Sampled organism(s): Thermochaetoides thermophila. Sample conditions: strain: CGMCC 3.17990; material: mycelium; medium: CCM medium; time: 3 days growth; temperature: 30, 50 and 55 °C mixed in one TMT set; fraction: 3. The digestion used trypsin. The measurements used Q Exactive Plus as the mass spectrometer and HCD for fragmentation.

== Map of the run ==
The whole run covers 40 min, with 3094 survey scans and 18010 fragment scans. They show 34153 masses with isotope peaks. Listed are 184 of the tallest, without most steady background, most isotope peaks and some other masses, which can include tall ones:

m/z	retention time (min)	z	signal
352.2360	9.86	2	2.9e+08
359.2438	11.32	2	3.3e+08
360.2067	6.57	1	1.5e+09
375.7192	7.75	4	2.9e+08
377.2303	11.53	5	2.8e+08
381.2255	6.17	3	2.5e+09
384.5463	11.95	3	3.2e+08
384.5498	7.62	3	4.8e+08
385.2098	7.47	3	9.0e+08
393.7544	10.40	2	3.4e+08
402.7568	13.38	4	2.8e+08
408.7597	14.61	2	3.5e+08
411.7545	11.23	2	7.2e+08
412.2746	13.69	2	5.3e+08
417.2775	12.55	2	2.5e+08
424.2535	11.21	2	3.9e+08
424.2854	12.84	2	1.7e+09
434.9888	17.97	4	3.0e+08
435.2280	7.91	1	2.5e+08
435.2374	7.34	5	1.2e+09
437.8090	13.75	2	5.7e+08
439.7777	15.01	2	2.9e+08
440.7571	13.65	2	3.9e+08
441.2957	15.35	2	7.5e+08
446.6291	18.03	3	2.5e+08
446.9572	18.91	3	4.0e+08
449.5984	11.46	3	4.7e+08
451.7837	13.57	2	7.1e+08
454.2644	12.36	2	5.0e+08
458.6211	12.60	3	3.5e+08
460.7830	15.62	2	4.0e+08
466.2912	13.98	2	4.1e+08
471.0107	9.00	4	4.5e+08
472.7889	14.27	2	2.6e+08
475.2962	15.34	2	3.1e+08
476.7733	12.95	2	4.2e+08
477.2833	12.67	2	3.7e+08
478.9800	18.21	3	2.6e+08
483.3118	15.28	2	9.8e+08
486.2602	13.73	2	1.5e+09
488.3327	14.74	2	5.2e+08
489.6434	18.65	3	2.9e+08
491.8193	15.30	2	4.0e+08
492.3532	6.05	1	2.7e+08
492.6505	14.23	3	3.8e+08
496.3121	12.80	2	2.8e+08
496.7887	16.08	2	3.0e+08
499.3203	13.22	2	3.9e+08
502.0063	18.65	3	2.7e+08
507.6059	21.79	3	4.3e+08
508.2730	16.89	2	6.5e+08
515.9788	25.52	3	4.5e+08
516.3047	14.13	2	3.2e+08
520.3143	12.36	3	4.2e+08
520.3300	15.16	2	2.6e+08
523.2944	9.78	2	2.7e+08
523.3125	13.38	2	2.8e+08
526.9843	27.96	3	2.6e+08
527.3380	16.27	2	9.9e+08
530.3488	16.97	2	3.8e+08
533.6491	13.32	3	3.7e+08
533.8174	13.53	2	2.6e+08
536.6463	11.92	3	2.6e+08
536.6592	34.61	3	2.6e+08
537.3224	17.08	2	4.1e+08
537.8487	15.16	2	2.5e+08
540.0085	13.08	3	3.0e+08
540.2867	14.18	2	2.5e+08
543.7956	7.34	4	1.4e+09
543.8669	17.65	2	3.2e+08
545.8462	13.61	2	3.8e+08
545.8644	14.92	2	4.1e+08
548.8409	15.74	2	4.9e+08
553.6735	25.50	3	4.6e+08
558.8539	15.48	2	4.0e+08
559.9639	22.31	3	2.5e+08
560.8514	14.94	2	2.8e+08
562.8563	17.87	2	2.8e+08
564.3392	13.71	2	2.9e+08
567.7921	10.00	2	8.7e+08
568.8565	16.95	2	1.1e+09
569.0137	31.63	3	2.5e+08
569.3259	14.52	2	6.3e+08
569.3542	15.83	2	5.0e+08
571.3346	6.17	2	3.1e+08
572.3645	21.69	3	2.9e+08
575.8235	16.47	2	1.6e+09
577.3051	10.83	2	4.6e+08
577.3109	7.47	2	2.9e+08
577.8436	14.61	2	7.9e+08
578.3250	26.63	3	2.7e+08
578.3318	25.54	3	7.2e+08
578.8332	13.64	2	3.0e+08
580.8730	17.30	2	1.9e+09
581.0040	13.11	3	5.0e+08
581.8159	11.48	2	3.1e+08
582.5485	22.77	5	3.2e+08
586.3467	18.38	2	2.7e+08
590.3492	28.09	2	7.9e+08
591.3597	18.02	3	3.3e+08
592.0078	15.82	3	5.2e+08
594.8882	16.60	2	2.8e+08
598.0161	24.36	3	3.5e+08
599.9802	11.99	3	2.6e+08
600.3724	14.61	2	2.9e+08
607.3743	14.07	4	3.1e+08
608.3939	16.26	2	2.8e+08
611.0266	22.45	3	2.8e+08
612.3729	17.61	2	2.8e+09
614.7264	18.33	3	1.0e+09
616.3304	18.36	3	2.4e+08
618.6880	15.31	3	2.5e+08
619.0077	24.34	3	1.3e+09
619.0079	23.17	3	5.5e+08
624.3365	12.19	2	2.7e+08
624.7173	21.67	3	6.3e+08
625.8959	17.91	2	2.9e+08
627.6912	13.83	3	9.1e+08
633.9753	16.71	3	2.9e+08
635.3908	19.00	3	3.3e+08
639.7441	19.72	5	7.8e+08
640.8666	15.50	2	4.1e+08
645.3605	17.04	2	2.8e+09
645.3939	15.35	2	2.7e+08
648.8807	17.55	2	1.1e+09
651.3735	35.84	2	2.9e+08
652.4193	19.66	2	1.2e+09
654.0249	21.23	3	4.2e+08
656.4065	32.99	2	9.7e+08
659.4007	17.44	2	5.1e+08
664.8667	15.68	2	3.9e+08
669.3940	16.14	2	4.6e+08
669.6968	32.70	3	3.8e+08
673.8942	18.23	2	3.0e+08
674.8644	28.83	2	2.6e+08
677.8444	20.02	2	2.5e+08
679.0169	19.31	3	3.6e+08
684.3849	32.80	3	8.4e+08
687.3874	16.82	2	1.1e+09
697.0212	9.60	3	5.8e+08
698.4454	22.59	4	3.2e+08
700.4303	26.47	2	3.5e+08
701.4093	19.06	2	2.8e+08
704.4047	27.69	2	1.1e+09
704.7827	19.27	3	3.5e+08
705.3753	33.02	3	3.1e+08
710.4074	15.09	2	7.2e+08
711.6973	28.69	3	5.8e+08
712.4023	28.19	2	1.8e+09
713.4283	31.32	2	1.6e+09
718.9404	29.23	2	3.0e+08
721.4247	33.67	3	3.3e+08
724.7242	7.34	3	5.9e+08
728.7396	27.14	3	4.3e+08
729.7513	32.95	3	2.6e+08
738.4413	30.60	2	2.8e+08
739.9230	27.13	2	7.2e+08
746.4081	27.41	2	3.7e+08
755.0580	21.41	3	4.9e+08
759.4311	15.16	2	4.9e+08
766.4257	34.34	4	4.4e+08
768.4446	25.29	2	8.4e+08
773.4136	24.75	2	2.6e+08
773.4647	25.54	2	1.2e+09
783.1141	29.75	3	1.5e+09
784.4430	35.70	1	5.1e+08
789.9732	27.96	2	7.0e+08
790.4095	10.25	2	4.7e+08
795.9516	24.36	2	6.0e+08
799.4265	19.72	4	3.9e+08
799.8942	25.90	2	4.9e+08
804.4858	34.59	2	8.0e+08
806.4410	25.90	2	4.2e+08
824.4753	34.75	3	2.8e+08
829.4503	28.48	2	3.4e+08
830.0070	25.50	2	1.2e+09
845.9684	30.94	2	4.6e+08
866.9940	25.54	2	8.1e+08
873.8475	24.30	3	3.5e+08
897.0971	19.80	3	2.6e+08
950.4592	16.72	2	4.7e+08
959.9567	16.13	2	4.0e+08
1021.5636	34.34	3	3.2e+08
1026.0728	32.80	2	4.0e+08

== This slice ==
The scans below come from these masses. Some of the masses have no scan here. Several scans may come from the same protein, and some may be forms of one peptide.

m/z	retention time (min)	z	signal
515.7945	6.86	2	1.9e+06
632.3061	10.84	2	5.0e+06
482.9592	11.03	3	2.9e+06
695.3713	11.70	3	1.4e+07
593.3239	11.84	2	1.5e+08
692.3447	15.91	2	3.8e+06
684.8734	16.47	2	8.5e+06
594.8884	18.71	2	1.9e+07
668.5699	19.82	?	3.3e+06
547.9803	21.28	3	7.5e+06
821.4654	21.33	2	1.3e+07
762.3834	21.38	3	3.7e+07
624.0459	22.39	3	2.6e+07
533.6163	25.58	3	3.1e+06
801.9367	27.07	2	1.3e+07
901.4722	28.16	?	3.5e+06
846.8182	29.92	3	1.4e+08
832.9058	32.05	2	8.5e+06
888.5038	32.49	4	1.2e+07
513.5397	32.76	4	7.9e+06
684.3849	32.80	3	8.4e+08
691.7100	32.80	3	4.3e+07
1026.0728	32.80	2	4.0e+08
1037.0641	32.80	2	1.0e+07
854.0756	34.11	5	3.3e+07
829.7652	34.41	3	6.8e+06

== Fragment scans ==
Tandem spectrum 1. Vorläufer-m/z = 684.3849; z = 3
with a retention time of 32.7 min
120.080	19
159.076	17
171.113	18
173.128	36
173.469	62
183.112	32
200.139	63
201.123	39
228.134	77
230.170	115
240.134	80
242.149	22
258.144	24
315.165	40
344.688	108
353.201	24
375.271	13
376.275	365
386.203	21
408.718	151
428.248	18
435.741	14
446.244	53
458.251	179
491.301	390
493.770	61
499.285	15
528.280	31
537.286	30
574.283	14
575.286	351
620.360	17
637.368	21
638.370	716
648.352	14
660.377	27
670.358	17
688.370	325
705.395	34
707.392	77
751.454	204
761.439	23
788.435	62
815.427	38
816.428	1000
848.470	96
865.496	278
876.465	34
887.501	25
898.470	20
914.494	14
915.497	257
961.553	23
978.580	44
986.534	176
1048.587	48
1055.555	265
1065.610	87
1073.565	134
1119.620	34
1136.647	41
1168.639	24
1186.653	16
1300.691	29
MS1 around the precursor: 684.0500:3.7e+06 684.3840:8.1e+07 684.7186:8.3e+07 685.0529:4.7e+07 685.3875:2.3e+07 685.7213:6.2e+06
Ranking:
  [TMT6plex]-TDELQVASLNLFDK[TMT6plex] (near certain, 99%)
Ions assigned: b5 = 816.428; y3 = 638.370; y2 = 491.301; y1 = 376.275; b3 = 575.286; b4 = 688.370; y5 = 865.496; b8-H2O = 1055.555; b6 = 915.497; y4 = 751.454; b7 = 986.534; b8 = 1073.565; cleaved tag = 230.170; y5-NH3 = 848.470; y7 = 1065.610; internal-VAS-H2O = 240.134; internal-QV = 228.134; internal-QV-CO = 200.139; a5 = 788.435; b2 = 446.244; y7-NH3 = 1048.587; y6 = 978.580; y8 = 1136.647; internal-SLN = 315.165; internal-SL = 201.123; internal-SL-CO = 173.128; y8-NH3 = 1119.620; internal-SL-H2O = 183.112; b10 = 1300.691; a4 = 660.377; a6 = 887.501; internal-VAS = 258.144; b9-H2O = 1168.639; y6-NH3 = 961.553; internal-LQ = 242.149; internal-QVAS = 386.203; b6-NH3 = 898.470; imm. F = 120.080; internal-VA = 171.113; internal-SLNL = 428.248; y3-H2O = 620.360; internal-AS = 159.076; b4-H2O = 670.358; b9 = 1186.653

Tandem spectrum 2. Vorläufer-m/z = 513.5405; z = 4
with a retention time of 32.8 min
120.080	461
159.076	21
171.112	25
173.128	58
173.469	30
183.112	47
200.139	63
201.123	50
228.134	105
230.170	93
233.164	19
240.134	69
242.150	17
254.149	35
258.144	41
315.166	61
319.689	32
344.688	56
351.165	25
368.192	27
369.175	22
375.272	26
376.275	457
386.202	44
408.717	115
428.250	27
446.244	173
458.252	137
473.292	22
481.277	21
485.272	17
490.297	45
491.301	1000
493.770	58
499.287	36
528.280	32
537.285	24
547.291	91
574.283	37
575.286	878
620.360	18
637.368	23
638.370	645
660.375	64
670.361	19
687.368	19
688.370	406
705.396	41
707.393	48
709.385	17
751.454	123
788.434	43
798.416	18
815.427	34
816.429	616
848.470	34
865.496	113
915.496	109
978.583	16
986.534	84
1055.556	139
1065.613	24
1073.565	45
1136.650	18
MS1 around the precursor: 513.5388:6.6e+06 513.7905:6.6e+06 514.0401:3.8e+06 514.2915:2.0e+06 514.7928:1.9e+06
The same neutral mass as scan 1, in a different charge state and at about the same time. Shared peaks include that scan's y1, y2, y3, y4, y5, y6, y7 and y8.
Ranking:
  [TMT6plex]-TDELQVASLNLFDK[TMT6plex] (near certain, 99%)
Ions assigned: y2 = 491.301; b3 = 575.286; y3 = 638.370; b5 = 816.429; imm. F = 120.080; y1 = 376.275; b4 = 688.370; b2 = 446.244; b8-H2O = 1055.556; y4 = 751.454; y5 = 865.496; b6 = 915.496; internal-QV = 228.134; cleaved tag = 230.170; a3 = 547.291; b7 = 986.534; internal-VAS-H2O = 240.134; a4 = 660.375; internal-QV-CO = 200.139; internal-SLN = 315.166; internal-SL-CO = 173.128; internal-SL = 201.123; internal-SL-H2O = 183.112; b8 = 1073.565; internal-QVAS = 386.202; a5 = 788.434; internal-VAS = 258.144; y5-NH3 = 848.470; y3²⁺ = 319.689; internal-SLNL = 428.250; internal-VA = 171.112; y7 = 1065.613; y2-H2O = 473.292; internal-AS = 159.076; y6-NH3²⁺ = 481.277; b4-H2O = 670.361; y8 = 1136.650; y3-H2O = 620.360; b5-H2O = 798.416; internal-LQ = 242.150; y6 = 978.583

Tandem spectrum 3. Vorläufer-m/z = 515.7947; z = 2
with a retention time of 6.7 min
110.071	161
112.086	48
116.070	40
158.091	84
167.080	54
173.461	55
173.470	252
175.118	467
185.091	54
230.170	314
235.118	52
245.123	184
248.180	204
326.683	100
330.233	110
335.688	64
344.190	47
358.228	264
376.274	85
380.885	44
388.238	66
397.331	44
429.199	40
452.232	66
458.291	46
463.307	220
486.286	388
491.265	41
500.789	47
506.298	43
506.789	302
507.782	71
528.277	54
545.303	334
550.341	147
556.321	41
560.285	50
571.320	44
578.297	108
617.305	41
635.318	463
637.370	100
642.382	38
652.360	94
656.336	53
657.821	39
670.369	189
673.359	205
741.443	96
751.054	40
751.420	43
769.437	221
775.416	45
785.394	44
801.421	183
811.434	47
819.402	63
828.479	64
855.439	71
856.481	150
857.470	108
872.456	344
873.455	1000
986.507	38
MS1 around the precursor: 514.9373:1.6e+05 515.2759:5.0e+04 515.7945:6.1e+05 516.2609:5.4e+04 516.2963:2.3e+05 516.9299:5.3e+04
Ranking:
  [TMT6plex]-QQPSVSR (likely, 75%)
Ions assigned: y1 = 175.118; b2 = 486.286; y5 = 545.303; cleaved tag = 230.170; p-H2O²⁺ = 506.789; b1 = 358.228; b5 = 769.437; y6 = 673.359; b4 = 670.369; y2-NH3 = 245.123; a1 = 330.233; a5 = 741.443; b4-H2O = 652.360; y1-NH3 = 158.091; y5-NH3 = 528.277; y6-NH3 = 656.336; imm. R-NH3 = 112.086; y3-NH3 = 344.190; a2 = 458.291; b5-H2O = 751.420

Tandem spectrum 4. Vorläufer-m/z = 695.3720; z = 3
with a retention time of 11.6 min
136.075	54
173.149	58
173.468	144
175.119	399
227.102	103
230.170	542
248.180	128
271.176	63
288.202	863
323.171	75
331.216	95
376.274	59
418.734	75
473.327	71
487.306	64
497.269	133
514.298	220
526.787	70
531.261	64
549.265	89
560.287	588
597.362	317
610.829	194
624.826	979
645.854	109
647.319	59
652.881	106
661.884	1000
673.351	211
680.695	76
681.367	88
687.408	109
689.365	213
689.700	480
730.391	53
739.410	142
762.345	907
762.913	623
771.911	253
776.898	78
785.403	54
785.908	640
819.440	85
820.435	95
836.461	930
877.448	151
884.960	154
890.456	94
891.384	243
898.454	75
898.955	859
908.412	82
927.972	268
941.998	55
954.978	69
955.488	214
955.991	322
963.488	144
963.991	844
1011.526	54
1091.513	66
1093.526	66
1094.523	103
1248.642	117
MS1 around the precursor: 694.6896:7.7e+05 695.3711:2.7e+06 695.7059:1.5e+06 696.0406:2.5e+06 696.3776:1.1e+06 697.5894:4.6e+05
Ranking:
  [TMT6plex]-TNDSDEK[TMT6plex]PPQPEIR (near certain, 99%)
Ions assigned: y9²⁺ = 661.884; b7²⁺ = 624.826; y7 = 836.461; b5 = 762.345; y2 = 288.202; b12²⁺ = 898.955; b10²⁺ = 785.908; y11²⁺ = 762.913; b3 = 560.287; cleaved tag = 230.170; p-NH3³⁺ = 689.700; y1 = 175.119; b13²⁺ M+1 = 955.991; y8²⁺ = 597.362; b6 = 891.384; y4 = 514.298; b13²⁺ = 955.488; p-H2O³⁺ = 689.365; b8²⁺ = 673.351; y13²⁺ = 877.448; y6 = 739.410; y4-NH3 = 497.269; b7 = 1248.642; y9-H2O²⁺ = 652.881; internal-PE = 227.102; b1 = 331.216; internal-PPQPE = 549.265; y7-NH3 = 819.440; b10-H2O²⁺ = 776.898; y7²⁺ = 418.734; internal-PPQ = 323.171; internal-EK[TMT6plex] = 487.306; y2-NH3 = 271.176; b4 = 647.319

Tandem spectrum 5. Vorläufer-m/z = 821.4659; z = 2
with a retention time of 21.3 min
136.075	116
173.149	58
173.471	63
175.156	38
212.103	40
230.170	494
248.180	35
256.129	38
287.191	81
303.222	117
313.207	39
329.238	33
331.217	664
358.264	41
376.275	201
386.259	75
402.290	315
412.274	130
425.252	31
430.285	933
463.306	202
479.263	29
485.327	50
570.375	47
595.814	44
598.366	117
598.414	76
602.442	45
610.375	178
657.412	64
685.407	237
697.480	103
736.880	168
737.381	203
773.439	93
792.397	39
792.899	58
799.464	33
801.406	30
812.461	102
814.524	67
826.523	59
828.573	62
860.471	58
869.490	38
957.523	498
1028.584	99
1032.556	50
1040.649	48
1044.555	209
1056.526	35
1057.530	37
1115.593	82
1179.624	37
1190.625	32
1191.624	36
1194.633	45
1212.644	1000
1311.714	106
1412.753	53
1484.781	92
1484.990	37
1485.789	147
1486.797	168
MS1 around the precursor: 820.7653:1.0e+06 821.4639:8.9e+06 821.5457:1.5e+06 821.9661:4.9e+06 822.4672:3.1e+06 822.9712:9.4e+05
Ranking:
  [TMT6plex]-TVPASPSYFSK[TMT6plex] (near certain, 99%)
Ions assigned: y9 = 1212.644; b2 = 430.285; b1 = 331.217; y6 = 957.523; cleaved tag = 230.170; a2 = 402.290; b5 = 685.407; y7 = 1044.555; y2 = 463.306; y1 = 376.275; y3 = 610.375; b2-H2O = 412.274; a1 = 303.222; imm. Y = 136.075; y10 = 1311.714; p-H2O²⁺ = 812.461; y4 = 773.439; y8 = 1115.593; a5 = 657.412; y5 = 860.471; b8 = 1032.556; y9-H2O = 1194.633; y1-H2O = 358.264; internal-PAS = 256.129; b7 = 869.490; b9 = 1179.624; y6²⁺ = 479.263

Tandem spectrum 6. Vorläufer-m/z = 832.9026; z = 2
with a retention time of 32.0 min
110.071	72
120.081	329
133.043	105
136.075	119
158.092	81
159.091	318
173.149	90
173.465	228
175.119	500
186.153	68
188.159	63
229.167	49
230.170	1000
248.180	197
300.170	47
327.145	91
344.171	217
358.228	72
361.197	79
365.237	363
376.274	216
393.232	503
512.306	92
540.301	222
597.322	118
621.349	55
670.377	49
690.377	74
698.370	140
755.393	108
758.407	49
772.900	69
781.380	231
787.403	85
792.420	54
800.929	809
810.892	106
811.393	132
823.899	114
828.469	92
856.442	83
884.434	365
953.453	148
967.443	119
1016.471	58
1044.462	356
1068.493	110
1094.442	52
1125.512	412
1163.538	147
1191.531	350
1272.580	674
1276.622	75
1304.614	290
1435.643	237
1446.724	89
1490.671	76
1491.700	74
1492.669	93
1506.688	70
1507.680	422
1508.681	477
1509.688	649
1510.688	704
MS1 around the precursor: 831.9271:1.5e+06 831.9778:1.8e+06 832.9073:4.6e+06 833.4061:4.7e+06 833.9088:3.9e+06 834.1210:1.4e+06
Ranking:
  [TMT6plex]-YFGTGEC[Carbamidomethyl]FLWR (near certain, 99%)
Ions assigned: cleaved tag = 230.170; y10 = 1272.580; b1 = 393.232; y1 = 175.119; y9 = 1125.512; b6 = 884.434; a1 = 365.237; b7 = 1044.462; b8 = 1191.531; imm. F = 120.081; imm. W = 159.091; b9 = 1304.614; y5 = 781.380; b2 = 540.301; y2-NH3 = 344.171; a8 = 1163.538; b4 = 698.370; y7 = 967.443; imm. Y = 136.075; b3 = 597.322; p-H2O²⁺ = 823.899; y8 = 1068.493; b5 = 755.393; imm. C(cam) = 133.043; a2 = 512.306; a6 = 856.442; y1-NH3 = 158.092; y2 = 361.197; a9 = 1276.622; a7 = 1016.471; y4 = 621.349; a4 = 670.377; internal-LW = 300.170

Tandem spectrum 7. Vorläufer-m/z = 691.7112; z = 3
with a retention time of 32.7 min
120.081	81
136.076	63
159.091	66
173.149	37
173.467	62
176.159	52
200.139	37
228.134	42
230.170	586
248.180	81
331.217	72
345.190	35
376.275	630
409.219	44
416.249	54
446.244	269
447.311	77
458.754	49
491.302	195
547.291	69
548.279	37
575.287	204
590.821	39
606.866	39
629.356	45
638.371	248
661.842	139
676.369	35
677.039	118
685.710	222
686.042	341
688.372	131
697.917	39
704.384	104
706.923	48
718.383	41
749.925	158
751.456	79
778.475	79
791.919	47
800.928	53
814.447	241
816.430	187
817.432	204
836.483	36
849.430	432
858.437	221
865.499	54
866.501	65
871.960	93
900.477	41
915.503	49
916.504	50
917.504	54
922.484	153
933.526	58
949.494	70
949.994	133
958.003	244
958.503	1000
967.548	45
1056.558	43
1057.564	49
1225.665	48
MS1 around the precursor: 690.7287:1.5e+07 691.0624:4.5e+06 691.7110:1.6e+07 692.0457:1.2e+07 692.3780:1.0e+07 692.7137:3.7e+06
Ranking: no confident match

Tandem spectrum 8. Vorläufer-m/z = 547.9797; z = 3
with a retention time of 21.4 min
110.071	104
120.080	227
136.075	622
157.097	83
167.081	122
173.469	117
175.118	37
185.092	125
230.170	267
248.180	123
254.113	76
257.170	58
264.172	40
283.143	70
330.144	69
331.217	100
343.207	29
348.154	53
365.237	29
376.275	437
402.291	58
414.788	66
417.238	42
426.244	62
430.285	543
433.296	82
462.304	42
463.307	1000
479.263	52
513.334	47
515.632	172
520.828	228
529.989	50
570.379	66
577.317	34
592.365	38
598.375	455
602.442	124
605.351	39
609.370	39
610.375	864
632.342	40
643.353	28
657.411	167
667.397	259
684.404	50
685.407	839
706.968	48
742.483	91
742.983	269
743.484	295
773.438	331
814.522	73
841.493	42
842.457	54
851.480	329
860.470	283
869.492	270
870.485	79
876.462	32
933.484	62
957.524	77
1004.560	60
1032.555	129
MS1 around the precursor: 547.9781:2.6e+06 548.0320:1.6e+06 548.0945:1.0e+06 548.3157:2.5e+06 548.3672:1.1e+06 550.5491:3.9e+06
The same neutral mass as scan 5, in a different charge state and at about the same time. Shared peaks include that scan's b8, y1, y2, y3, y4, y5, y6 and y6²⁺.
Ranking:
  [TMT6plex]-TVPASPSYFSK[TMT6plex] (near certain, 99%)
Ions assigned: y2 = 463.307; y3 = 610.375; b5 = 685.407; imm. Y = 136.075; b2 = 430.285; b4 = 598.375; y1 = 376.275; y4 = 773.438; b7-H2O = 851.480; y5 = 860.470; b7 = 869.492; cleaved tag = 230.170; b5-H2O = 667.397; imm. F = 120.080; a5 = 657.411; b8 = 1032.555; internal-SP = 185.092; internal-SP-H2O = 167.081; b1 = 331.217; internal-SP-CO = 157.097; y6 = 957.524; internal-PSY-H2O = 330.144; a4 = 570.379; a8 = 1004.560; a2 = 402.291; y5-H2O = 842.457; internal-PSY = 348.154; y6²⁺ = 479.263; a7 = 841.493; y3-H2O = 592.365

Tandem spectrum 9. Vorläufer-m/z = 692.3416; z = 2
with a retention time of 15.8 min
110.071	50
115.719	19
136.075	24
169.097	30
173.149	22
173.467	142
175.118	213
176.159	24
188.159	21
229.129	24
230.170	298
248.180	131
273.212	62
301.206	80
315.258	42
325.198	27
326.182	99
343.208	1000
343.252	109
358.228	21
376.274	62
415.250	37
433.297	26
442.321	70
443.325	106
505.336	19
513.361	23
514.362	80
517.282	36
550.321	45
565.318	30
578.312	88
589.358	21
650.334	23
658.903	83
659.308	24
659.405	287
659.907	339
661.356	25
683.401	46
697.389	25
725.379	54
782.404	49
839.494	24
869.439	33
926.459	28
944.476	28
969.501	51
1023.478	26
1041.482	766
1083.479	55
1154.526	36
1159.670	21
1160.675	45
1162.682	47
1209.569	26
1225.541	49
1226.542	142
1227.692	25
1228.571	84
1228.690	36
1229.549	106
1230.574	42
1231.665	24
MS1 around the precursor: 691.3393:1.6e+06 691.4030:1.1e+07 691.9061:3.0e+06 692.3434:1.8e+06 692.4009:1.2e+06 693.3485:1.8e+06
Ranking:
  [TMT6plex]-AGGYFGSGDPAR (very likely, 90%)
Ions assigned: y3 = 343.208; b9 = 1041.482; cleaved tag = 230.170; y1 = 175.118; y3-NH3 = 326.182; b4 = 578.312; b1 = 301.206; a1 = 273.212; y11 = 1083.479; b5 = 725.379; b6 = 782.404; a4 = 550.321; b3 = 415.250; b7 = 869.439; internal-PA = 169.097; b8 = 926.459; y3-H2O = 325.198; b11 = 1209.569; b9-H2O = 1023.478; a5 = 697.389; imm. Y = 136.075; y2-NH3 = 229.129; y7 = 659.308; b2 = 358.228

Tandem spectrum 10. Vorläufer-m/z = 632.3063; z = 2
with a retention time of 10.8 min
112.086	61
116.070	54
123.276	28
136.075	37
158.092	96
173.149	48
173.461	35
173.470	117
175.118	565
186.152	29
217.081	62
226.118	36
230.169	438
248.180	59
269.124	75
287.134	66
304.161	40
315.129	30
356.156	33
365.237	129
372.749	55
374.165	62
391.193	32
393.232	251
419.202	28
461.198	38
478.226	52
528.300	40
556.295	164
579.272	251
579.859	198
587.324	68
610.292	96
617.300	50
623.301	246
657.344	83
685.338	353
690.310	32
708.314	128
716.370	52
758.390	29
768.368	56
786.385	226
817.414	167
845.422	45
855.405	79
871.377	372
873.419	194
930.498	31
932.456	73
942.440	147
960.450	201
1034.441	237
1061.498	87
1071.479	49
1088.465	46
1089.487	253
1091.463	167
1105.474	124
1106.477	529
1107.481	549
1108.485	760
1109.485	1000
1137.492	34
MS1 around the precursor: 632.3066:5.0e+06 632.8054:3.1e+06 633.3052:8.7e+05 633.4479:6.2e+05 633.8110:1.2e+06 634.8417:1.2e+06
Ranking:
  [TMT6plex]-YYETSSER (near certain, 99%)
Ions assigned: y1 = 175.118; cleaved tag = 230.169; y7 = 871.377; b3 = 685.338; b7 = 1089.487; y5 = 579.272; b1 = 393.232; p-H2O²⁺ = 623.301; b4 = 786.385; b6 = 960.450; b5 = 873.419; b2 = 556.295; b6-H2O = 942.440; a1 = 365.237; y6 = 708.314; y1-NH3 = 158.092; a7 = 1061.498; a3 = 657.344; b5-H2O = 855.405; a6 = 932.456; y2-NH3 = 287.134; internal-SE = 217.081; y3-NH3 = 374.165; imm. R-NH3 = 112.086; b4-H2O = 768.368; y4 = 478.226; b7-H2O = 1071.479; a5 = 845.422; y2 = 304.161; a2 = 528.300; y4-NH3 = 461.198; imm. Y = 136.075; y6-H2O = 690.310; y3 = 391.193; a4 = 758.390

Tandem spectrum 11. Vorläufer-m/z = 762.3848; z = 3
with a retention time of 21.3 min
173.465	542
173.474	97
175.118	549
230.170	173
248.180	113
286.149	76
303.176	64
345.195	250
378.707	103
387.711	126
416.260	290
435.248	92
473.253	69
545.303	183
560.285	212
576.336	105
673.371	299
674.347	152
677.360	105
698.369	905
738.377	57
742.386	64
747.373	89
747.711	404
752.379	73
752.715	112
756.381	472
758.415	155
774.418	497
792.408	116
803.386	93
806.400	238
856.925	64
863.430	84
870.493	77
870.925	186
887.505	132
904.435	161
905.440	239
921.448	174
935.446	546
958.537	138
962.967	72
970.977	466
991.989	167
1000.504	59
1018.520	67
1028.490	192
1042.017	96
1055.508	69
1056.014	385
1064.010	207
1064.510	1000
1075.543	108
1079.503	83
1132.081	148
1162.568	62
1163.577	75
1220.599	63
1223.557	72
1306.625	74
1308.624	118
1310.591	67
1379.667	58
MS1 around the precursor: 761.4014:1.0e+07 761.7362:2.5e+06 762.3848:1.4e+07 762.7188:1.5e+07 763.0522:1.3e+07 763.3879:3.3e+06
Ranking: unassigned

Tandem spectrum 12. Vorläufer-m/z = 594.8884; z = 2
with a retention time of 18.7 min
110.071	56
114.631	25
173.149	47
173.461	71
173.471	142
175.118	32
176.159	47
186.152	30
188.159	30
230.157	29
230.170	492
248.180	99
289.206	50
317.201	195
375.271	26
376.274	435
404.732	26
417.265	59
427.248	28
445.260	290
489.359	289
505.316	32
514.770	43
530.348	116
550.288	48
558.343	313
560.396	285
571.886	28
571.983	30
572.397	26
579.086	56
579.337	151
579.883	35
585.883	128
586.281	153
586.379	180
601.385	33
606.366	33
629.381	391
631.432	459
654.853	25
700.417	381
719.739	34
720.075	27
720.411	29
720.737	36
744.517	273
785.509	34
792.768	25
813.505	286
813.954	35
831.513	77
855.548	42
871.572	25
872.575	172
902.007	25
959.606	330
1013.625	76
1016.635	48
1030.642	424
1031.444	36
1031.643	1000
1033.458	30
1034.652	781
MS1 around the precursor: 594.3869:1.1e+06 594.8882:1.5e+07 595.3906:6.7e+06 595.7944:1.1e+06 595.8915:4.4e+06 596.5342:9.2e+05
Ranking:
  [TMT6plex]-SQLAALK[TMT6plex] (near certain, 99%)
Ions assigned: cleaved tag = 230.170; y4 = 631.432; y1 = 376.274; b4 = 629.381; b5 = 700.417; b3 = 558.343; b2 = 445.260; y2 = 489.359; b6 = 813.505; y3 = 560.396; y5 = 744.517; b1 = 317.201; p-NH3²⁺ = 586.379; y6 = 872.575; p-H2O²⁺ = 585.883; a3 = 530.348; a2 = 417.265; a1 = 289.206; y6-NH3 = 855.548; a6 = 785.509; a4 = 601.385; b2-H2O = 427.248

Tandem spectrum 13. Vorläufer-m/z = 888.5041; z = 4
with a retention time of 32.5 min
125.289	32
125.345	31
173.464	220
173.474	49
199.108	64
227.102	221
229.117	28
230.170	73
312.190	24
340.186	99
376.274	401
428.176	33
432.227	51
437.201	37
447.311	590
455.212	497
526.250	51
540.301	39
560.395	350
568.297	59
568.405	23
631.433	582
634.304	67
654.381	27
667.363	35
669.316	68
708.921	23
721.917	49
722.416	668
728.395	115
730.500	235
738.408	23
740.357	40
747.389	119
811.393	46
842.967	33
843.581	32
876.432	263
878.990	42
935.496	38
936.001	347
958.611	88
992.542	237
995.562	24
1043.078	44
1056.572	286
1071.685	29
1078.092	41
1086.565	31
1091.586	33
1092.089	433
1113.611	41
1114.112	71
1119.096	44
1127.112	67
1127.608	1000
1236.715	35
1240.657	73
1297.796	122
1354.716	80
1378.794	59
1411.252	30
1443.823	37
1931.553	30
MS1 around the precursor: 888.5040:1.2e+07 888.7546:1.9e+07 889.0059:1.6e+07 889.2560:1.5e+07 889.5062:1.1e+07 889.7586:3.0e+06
Ranking:
  [TMT6plex]-SDMALEPIK[TMT6plex]PGSADIQAAPEIDLVALAK[TMT6plex] (near certain, 99%)
Ions assigned: b18²⁺ = 1127.608; b9²⁺ = 722.416; y2 = 447.311; y4 = 631.433; internal-PEID = 455.212; b17²⁺ = 1092.089; y1 = 376.274; y3 = 560.395; b14²⁺ = 936.001; b16²⁺ = 1056.572; b6 = 876.432; b15²⁺ = 992.542; y5 = 730.500; internal-EP = 227.102; y10 = 1297.796; b5 = 747.389; internal-LEP = 340.186; y7 = 958.611; b22²⁺ = 1354.716; cleaved tag = 230.170; b20²⁺ = 1240.657; b4 = 634.304; internal-EP-CO = 199.108; internal-PEIDL = 568.297; b2 = 432.227; b18-NH3²⁺ = 1119.096; b9 = 1443.823; internal-PEIDLV = 667.363; b12²⁺ = 842.967; internal-PGSAD = 428.176; y6 = 843.581; b8 = 1086.565; b23²⁺ = 1411.252; y8 = 1071.685; internal-DI = 229.117; internal-PIK[TMT6plex] = 568.405

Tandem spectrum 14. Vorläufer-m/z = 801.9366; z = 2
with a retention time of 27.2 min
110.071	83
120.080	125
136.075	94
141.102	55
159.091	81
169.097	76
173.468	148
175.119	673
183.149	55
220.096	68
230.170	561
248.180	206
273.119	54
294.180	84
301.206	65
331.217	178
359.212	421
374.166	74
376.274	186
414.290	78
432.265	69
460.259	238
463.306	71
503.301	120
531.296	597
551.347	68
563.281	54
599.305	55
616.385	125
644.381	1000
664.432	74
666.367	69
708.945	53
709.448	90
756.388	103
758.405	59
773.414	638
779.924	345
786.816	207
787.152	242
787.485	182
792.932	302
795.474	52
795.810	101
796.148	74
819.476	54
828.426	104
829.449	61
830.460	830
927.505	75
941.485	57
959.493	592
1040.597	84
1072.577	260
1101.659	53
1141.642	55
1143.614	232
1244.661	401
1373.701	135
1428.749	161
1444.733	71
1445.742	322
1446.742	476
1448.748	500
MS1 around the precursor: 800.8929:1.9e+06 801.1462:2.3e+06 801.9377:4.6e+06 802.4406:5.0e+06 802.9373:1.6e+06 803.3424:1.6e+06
Ranking:
  [TMT6plex]-ETAIWPLTATDR (near certain, 99%)
Ions assigned: b4 = 644.381; b5 = 830.460; y1 = 175.119; y7 = 773.414; b3 = 531.296; y8 = 959.493; cleaved tag = 230.170; b1 = 359.212; y11 = 1244.661; p-H2O²⁺ = 792.932; y9 = 1072.577; b2 = 460.259; y10 = 1143.614; a1 = 331.217; b11 = 1428.749; a4 = 616.385; a3 = 503.301; y7-NH3 = 756.388; b7 = 1040.597; imm. W = 159.091; b6 = 927.505; y3-NH3 = 374.166; a2 = 432.265; y8-H2O = 941.485; b8 = 1141.642; internal-PLTATD = 599.305; y5 = 563.281; y2-NH3 = 273.119

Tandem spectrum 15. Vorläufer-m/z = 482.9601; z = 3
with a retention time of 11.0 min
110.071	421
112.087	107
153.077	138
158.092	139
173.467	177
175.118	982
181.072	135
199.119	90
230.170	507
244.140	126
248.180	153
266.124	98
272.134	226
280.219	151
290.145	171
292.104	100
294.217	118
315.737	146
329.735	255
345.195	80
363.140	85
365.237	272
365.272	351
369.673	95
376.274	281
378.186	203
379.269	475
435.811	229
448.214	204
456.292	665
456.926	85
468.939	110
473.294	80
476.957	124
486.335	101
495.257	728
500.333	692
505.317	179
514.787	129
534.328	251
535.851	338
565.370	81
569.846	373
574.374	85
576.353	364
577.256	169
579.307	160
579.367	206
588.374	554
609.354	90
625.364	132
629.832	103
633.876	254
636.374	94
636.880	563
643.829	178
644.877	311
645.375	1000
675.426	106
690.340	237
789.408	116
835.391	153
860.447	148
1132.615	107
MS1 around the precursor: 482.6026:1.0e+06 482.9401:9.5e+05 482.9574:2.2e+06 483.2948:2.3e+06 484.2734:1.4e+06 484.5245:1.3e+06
Ranking:
  [TMT6plex]-K[TMT6plex]AVIEASN[Deamidated]R (near certain, 99%)
Ions assigned: y1 = 175.118; b5²⁺ = 500.333; b8²⁺ = 636.880; cleaved tag = 230.170; b3²⁺ = 379.269; b6²⁺ = 535.851; b2²⁺ = 329.735; y6 = 690.340; b4²⁺ = 435.811; y2-H2O = 272.134; b7²⁺ = 579.367; y4 = 448.214; y2 = 290.145; y5 = 577.256; y8 = 860.447; y1-NH3 = 158.092; p-H2O³⁺ = 476.957; b1²⁺ = 294.217; y7 = 789.408; imm. R-NH3 = 112.087

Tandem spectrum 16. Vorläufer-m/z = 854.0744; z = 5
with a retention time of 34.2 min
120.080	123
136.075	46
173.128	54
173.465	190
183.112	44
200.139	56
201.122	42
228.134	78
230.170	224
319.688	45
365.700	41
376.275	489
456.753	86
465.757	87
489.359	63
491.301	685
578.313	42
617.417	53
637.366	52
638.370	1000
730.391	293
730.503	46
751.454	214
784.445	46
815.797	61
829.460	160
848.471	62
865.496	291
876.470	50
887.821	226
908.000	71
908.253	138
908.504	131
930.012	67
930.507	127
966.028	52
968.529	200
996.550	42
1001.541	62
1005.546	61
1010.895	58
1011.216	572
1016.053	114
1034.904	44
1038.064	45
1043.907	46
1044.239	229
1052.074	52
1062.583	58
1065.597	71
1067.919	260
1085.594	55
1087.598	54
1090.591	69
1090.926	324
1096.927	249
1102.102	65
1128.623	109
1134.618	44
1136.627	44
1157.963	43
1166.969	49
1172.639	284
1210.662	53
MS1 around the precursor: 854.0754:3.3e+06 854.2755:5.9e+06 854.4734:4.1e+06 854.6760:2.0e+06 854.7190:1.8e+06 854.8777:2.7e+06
Ranking:
  [TMT6plex]-VQSGEVTATAEEIK[TMT6plex]EK[TMT6plex]TD[Carbamidomethyl]ELQVASLNLFDK[TMT6plex] (long shot, 25%)
  [TMT6plex]-VQSGEVTATAEEIK[TMT6plex]EK[TMT6plex]TDE[Carbamidomethyl]LQVASLNLFDK[TMT6plex] (long shot, 25%)
  [TMT6plex]-VQSGEVTATAE[Carbamidomethyl]EIK[TMT6plex]EK[TMT6plex]TDELQVASLNLFDK[TMT6plex] (long shot, 5%)
  [TMT6plex]-VQSGEVTATAEE[Carbamidomethyl]IK[TMT6plex]EK[TMT6plex]TDELQVASLNLFDK[TMT6plex] (long shot, 5%)
These differ only in where the modification sits.
Ions assigned (first sequence): y3 = 638.370; y2 = 491.301; b21³⁺ = 1011.216; y1 = 376.275; b5 = 730.391; y5 = 865.496; b26³⁺ = 1172.639; b23³⁺ = 1067.919; b24³⁺ = 1096.927; b22³⁺ = 1044.239; b18³⁺ = 887.821; cleaved tag = 230.170; y4 = 751.454; b20³⁺ = 968.529; b6 = 829.460; b7 = 930.507; imm. F = 120.080; b15²⁺ = 1016.053; internal-QV = 228.134; y5-NH3 = 848.471; b8 = 1001.541; internal-QV-CO = 200.139; internal-VT-CO = 173.128; y3²⁺ = 319.688; b25³⁺ = 1134.618; internal-VT-H2O = 183.112; internal-VT = 201.122

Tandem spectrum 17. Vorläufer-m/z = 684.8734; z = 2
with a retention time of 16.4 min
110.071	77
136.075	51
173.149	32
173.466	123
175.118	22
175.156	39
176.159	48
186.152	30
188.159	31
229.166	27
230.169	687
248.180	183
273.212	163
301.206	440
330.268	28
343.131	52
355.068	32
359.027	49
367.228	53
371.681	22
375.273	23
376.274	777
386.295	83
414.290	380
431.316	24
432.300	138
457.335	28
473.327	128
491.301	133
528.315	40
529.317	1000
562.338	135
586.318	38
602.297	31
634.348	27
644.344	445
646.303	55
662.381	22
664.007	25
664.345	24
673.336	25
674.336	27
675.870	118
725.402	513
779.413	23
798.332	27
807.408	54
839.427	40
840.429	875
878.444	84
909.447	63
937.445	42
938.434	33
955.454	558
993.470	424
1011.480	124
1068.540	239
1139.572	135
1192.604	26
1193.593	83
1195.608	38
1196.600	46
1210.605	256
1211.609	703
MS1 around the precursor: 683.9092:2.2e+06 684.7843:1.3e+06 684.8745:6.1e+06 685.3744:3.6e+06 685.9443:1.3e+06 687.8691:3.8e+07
Ranking:
  [TMT6plex]-ALN[Deamidated]DYADK[TMT6plex] (near certain, 99%)
Ions assigned: b3 = 529.317; y5 = 840.429; y1 = 376.274; cleaved tag = 230.169; y6 = 955.454; y4 = 725.402; b4 = 644.344; b1 = 301.206; b7 = 993.470; b2 = 414.290; y7 = 1068.540; a1 = 273.212; y3 = 562.338; y2 = 491.301; p-H2O²⁺ = 675.870; b6 = 878.444; a2 = 386.295; b5 = 807.408; imm. Y = 136.075; y6-H2O = 937.445; y6-NH3 = 938.434; a5 = 779.413

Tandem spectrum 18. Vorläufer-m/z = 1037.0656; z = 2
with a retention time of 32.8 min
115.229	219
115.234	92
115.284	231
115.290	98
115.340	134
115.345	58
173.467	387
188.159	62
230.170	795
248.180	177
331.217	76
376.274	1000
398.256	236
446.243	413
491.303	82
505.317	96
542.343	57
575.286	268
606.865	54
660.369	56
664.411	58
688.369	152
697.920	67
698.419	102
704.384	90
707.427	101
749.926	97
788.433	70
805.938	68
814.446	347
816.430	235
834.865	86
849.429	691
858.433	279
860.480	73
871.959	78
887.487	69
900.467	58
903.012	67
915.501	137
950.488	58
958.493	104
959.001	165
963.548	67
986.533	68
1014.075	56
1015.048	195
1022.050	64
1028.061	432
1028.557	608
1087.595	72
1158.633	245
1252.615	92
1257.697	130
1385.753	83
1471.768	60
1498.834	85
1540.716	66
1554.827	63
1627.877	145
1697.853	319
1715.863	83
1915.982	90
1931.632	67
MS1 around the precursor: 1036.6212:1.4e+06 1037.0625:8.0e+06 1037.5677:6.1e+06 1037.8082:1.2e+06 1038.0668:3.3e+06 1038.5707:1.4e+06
Compared with scan 2, this peptide measures about 21.98 Da heavier. The peaks in common include scan 2's b2, b3, b4, b5, b6, b7 and y1. Shifted by that mass: scan 2's y5 to 887.487, y7 to 1087.595, y8 to 1158.633.
Ranking:
  [TMT6plex]-TDELQVASLNLFDK[TMT6plex], carrying a sodium ion in place of a proton (+21.982 Da) at an undetermined site (very likely, 90%)
Ions assigned: y1 = 376.274; cleaved tag = 230.170; p-NH3²⁺ = 1028.557; p-H2O²⁺ = 1028.061; b2 = 446.243; y12²⁺ = 814.446; b13 = 1697.853; b3 = 575.286; y8 = 1158.633; b5 = 816.430; b4 = 688.369; y12 = 1627.877; b6 = 915.501; y9 = 1257.697; y11²⁺ = 749.926; y11 = 1498.834; y10 = 1385.753; y13²⁺ = 871.959; b1 = 331.217; y7 = 1087.595; a5 = 788.433; y5 = 887.487; b7 = 986.533; y12-NH3²⁺ = 805.938

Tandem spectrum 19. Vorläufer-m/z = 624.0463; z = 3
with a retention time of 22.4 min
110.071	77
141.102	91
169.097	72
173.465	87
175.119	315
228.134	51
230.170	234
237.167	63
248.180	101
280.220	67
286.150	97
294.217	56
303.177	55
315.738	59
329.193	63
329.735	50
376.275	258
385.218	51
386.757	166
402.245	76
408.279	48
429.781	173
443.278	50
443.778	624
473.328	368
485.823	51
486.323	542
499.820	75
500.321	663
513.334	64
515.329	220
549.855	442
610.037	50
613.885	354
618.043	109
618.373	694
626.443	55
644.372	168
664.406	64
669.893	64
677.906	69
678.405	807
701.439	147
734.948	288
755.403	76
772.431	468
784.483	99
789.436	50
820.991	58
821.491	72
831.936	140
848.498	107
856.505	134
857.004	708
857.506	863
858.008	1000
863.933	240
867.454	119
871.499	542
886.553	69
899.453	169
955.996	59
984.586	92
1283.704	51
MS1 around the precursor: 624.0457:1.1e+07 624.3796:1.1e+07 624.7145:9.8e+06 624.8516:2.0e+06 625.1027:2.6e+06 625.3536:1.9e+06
Ranking:
  [TMT6plex]-K[TMT6plex]ANNIVQEIVQR (near certain, 99%)
Ions assigned: b8²⁺ = 678.405; p-NH3³⁺ = 618.373; b5²⁺ = 500.321; b4²⁺ = 443.778; y7 = 871.499; y6 = 772.431; b6²⁺ = 549.855; b7²⁺ = 613.885; y1 = 175.119; b9²⁺ = 734.948; cleaved tag = 230.170; y4 = 515.329; y5 = 644.372; b3²⁺ = 386.757; p-H2O³⁺ = 618.043; b10²⁺ = 784.483; y2-NH3 = 286.150; y8 = 984.586; y6-NH3 = 755.403; y3 = 402.245; b4 = 886.553; b8-NH3²⁺ = 669.893; b1²⁺ = 294.217; y2 = 303.177; y11 = 1283.704; y3-NH3 = 385.218; internal-NI = 228.134; b2²⁺ = 329.735

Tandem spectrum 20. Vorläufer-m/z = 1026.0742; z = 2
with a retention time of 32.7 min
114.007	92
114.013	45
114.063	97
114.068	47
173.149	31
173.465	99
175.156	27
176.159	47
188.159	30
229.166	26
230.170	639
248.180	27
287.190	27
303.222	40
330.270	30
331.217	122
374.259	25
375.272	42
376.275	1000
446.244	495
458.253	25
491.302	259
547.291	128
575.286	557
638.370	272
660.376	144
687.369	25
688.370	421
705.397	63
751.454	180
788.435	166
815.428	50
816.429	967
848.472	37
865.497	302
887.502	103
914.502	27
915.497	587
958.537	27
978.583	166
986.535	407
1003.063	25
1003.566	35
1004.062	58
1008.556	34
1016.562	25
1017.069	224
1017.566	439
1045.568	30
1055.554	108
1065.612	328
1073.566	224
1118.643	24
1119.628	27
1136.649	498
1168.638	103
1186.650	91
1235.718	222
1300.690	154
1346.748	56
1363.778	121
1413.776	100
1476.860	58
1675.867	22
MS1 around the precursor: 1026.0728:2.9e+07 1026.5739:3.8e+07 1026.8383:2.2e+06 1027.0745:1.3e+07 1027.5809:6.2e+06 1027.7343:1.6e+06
The same neutral mass as scan 2, in a different charge state and at about the same time. Shared peaks include that scan's y1, y2, y3, y4, y5, y6, y7 and y8.
Ranking:
  [TMT6plex]-TDELQVASLNLFDK[TMT6plex] (near certain, 99%)
Ions assigned: y1 = 376.275; b5 = 816.429; cleaved tag = 230.170; b6 = 915.497; b3 = 575.286; y8 = 1136.649; b2 = 446.244; p-NH3²⁺ = 1017.566; b4 = 688.370; b7 = 986.535; y7 = 1065.612; y5 = 865.497; y3 = 638.370; y2 = 491.302; p-H2O²⁺ = 1017.069; b8 = 1073.566; y9 = 1235.718; y4 = 751.454; y6 = 978.583; a5 = 788.435; b10 = 1300.690; a4 = 660.376; a3 = 547.291; b1 = 331.217; y10 = 1363.778; b8-H2O = 1055.554; b9-H2O = 1168.638; a6 = 887.502; b11 = 1413.776; b9 = 1186.650; y11 = 1476.860; y10-NH3 = 1346.748; a1 = 303.222; y5-NH3 = 848.472; a8 = 1045.568; a7 = 958.537; y8-NH3 = 1119.628; y8-H2O = 1118.643; b13 = 1675.867

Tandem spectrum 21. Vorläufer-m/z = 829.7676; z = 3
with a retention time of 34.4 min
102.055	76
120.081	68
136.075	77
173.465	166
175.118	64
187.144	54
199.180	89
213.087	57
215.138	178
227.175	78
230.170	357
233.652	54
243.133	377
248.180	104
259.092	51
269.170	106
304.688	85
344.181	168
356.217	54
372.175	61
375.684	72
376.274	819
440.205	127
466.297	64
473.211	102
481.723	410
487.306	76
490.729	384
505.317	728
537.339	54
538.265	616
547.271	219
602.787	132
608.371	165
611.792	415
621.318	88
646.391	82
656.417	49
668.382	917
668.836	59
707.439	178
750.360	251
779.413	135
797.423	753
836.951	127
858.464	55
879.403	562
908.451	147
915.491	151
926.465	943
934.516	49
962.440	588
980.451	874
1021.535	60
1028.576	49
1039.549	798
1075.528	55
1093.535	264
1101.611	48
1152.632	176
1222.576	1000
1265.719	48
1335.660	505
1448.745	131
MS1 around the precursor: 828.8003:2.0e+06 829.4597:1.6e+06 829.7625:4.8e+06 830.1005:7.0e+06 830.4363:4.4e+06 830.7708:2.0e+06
Ranking:
  [TMT6plex]-YNNEETLELIIEEYEK[TMT6plex] (near certain, 99%)
Ions assigned: b8 = 1222.576; y5 = 926.465; y3 = 668.382; b6 = 980.451; y1 = 376.274; y6 = 1039.549; y4 = 797.423; y2 = 505.317; b6-H2O = 962.440; b5 = 879.403; b9 = 1335.660; internal-LE = 243.133; cleaved tag = 230.170; b7 = 1093.535; b4 = 750.360; internal-TL = 215.138; y7 = 1152.632; internal-ETL = 344.181; y5-H2O = 908.451; y4-H2O = 779.413; b10 = 1448.745; internal-LI-CO = 199.180; b3 = 621.318; internal-LI = 227.175; imm. Y = 136.075; y2-H2O = 487.306; imm. E = 102.055; internal-IEE = 372.175; y6-H2O = 1021.535; b7-H2O = 1075.528; internal-LEL = 356.217; internal-TL-CO = 187.144; internal-EE = 259.092; y8 = 1265.719

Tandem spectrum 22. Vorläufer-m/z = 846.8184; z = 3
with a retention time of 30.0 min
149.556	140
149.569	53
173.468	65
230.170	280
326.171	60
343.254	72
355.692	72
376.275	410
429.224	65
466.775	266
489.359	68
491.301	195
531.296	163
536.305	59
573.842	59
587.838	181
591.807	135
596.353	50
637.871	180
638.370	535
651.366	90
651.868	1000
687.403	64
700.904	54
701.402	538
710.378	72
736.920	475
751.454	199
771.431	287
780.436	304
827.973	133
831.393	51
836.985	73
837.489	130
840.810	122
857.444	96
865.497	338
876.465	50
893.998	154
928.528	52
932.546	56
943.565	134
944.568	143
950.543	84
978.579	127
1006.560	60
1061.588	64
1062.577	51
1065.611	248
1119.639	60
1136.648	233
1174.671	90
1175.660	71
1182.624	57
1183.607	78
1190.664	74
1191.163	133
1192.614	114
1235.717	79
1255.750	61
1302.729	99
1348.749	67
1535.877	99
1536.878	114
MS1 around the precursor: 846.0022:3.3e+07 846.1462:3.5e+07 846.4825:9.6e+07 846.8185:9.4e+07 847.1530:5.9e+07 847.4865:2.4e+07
Ranking:
  [TMT6plex]-EK[TMT6plex]TDELQVASLNLFDK[TMT6plex] via the M+1 peak (near certain, 98%)
Ions assigned: b7²⁺ = 651.868; b8²⁺ = 701.402; y3 = 638.370; b9²⁺ = 736.920; y1 = 376.275; y5 = 865.497; b10²⁺ = 780.436; b10-H2O²⁺ = 771.431; cleaved tag = 230.170; b4²⁺ = 466.775; y7 = 1065.611; y8 = 1136.648; y4 = 751.454; y2 = 491.301; b6²⁺ = 587.838; b5²⁺ = 531.296; b12²⁺ = 893.998; b11-H2O²⁺ = 827.973; b11²⁺ M+1 = 837.489; y6 = 978.579; p-NH3³⁺ = 840.810; b7 = 1302.729; b6 = 1174.671; b13²⁺ = 950.543; y9 = 1235.717; b11²⁺ = 836.985; b5 = 1061.588; b4 = 932.546

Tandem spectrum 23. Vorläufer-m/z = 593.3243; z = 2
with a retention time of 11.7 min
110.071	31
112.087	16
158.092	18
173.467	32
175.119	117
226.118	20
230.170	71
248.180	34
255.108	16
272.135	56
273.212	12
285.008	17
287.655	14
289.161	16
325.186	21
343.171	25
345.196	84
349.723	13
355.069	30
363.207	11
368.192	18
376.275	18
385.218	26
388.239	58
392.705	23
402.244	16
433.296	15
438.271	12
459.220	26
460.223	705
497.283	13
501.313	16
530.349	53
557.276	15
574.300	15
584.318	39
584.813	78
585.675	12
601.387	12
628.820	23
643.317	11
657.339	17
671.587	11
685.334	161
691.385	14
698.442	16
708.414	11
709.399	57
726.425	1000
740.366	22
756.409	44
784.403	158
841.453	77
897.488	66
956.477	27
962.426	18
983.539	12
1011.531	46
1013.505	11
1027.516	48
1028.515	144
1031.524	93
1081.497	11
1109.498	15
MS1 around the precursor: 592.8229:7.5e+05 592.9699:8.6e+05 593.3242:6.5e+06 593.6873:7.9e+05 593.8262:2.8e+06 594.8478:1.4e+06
Ranking:
  [TMT6plex]-DDPQVLNR (near certain, 99%)
Ions assigned: y6 = 726.425; b2 = 460.223; b4 = 685.334; b5 = 784.403; y1 = 175.119; b1 = 345.196; p-NH3²⁺ = 584.813; y7 = 841.453; cleaved tag = 230.170; b6 = 897.488; y6-NH3 = 709.399; y2-NH3 = 272.135; b7 = 1011.531; a5 = 756.409; p-H2O²⁺ = 584.318; y3-NH3 = 385.218; internal-PQV = 325.186; internal-PQ = 226.118; y1-NH3 = 158.092; a4 = 657.339; y4 = 501.313; y2 = 289.161; imm. R-NH3 = 112.087; y3 = 402.244; b3 = 557.276; internal-PQVL = 438.271; a7 = 983.539

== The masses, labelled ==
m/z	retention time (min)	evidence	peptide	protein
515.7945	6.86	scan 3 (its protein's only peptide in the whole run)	[TMT6plex]-QQPSVSR (uncertain)	Putative phosphoinositide binding protein (G0S7L6), if the peptide is right (rests on one peptide)
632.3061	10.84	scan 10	[TMT6plex]-YYETSSER	Oxidation resistance protein 1 (G0SB07)
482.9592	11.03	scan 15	[TMT6plex]-K[TMT6plex]AVIEASN[Deamidated]R	Iron-sulfur cluster biogenesis chaperone, mitochondrial (G0S5V3)
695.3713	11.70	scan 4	[TMT6plex]-TNDSDEK[TMT6plex]PPQPEIR	Oxidation resistance protein 1 (G0SB07)
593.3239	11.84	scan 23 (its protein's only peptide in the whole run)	[TMT6plex]-DDPQVLNR	Cell division control protein 42-like protein (G0SHG7) (rests on one peptide)
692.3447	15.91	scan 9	[TMT6plex]-AGGYFGSGDPAR	Copper homeostasis protein cutC homolog (G0SG37)
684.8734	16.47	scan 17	[TMT6plex]-ALN[Deamidated]DYADK[TMT6plex]	Iron-sulfur cluster biogenesis chaperone, mitochondrial (G0S5V3)
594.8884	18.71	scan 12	[TMT6plex]-SQLAALK[TMT6plex]	Copper homeostasis protein cutC homolog (G0SG37)
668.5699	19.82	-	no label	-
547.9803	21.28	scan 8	[TMT6plex]-TVPASPSYFSK[TMT6plex]	Small ribosomal subunit protein uS9m (G0SGX1)
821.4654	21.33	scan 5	[TMT6plex]-TVPASPSYFSK[TMT6plex]	Small ribosomal subunit protein uS9m (G0SGX1)
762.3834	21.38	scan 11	no label	-
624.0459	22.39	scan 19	[TMT6plex]-K[TMT6plex]ANNIVQEIVQR	adenosine deaminase (G0SA49)
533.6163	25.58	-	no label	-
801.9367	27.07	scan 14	[TMT6plex]-ETAIWPLTATDR	Small ribosomal subunit protein uS9m (G0SGX1)
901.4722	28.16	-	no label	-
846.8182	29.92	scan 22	[TMT6plex]-EK[TMT6plex]TDELQVASLNLFDK[TMT6plex] via the M+1 peak	Iron-sulfur cluster biogenesis chaperone, mitochondrial (G0S5V3)
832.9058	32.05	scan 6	[TMT6plex]-YFGTGEC[Carbamidomethyl]FLWR	Oxidation resistance protein 1 (G0SB07)
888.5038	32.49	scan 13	[TMT6plex]-SDMALEPIK[TMT6plex]PGSADIQAAPEIDLVALAK[TMT6plex]	Small ribosomal subunit protein uS9m (G0SGX1)
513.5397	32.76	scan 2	[TMT6plex]-TDELQVASLNLFDK[TMT6plex]	Iron-sulfur cluster biogenesis chaperone, mitochondrial (G0S5V3)
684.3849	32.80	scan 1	[TMT6plex]-TDELQVASLNLFDK[TMT6plex]	Iron-sulfur cluster biogenesis chaperone, mitochondrial (G0S5V3)
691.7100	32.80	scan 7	no label	-
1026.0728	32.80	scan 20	[TMT6plex]-TDELQVASLNLFDK[TMT6plex]	Iron-sulfur cluster biogenesis chaperone, mitochondrial (G0S5V3)
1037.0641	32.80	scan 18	[TMT6plex]-TDELQVASLNLFDK[TMT6plex] with a sodium ion in place of a proton (+21.982 Da) (unlocalised)	Iron-sulfur cluster biogenesis chaperone, mitochondrial (G0S5V3)
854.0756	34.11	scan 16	[TMT6plex]-VQSGEVTATAEEIK[TMT6plex]EK[TMT6plex]TD[Carbamidomethyl]ELQVASLNLFDK[TMT6plex] (only a guess)	Iron-sulfur cluster biogenesis chaperone, mitochondrial (G0S5V3), if the peptide is right
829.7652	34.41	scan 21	[TMT6plex]-YNNEETLELIIEEYEK[TMT6plex]	adenosine deaminase (G0SA49)

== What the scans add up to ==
- Scans 1, 2, 15, 17, 18, 20 and 22: 4 peptides of Iron-sulfur cluster biogenesis chaperone, mitochondrial (CTHT_0033740, G0S5V3, Chaetomium thermophilum). These scans cover residues 564-572, 583-590 and 627-642 of its 663 residues. Scan 16 may belong here too.
- Scans 4, 6 and 10: 3 peptides of Oxidation resistance protein 1 (CTHT_0048460, G0SB07, Chaetomium thermophilum). These scans cover residues 66-73, 203-213 and 221-234 of its 307 residues.
- Scans 5, 8, 13 and 14: 3 peptides of Small ribosomal subunit protein uS9m (CTHT_0067870, G0SGX1, Chaetomium thermophilum). These scans cover residues 44-71, 81-91 and 235-246 of its 319 residues.
- Scans 9 and 12: 2 peptides of Copper homeostasis protein cutC homolog (CTHT_0064910, G0SG37, Chaetomium thermophilum). These scans cover residues 492-498 and 563-574 of its 667 residues.
- Scans 19 and 21: 2 peptides of adenosine deaminase (CTHT_0041000, G0SA49, Chaetomium thermophilum). These scans cover residues 101-112 and 352-367 of its 619 residues.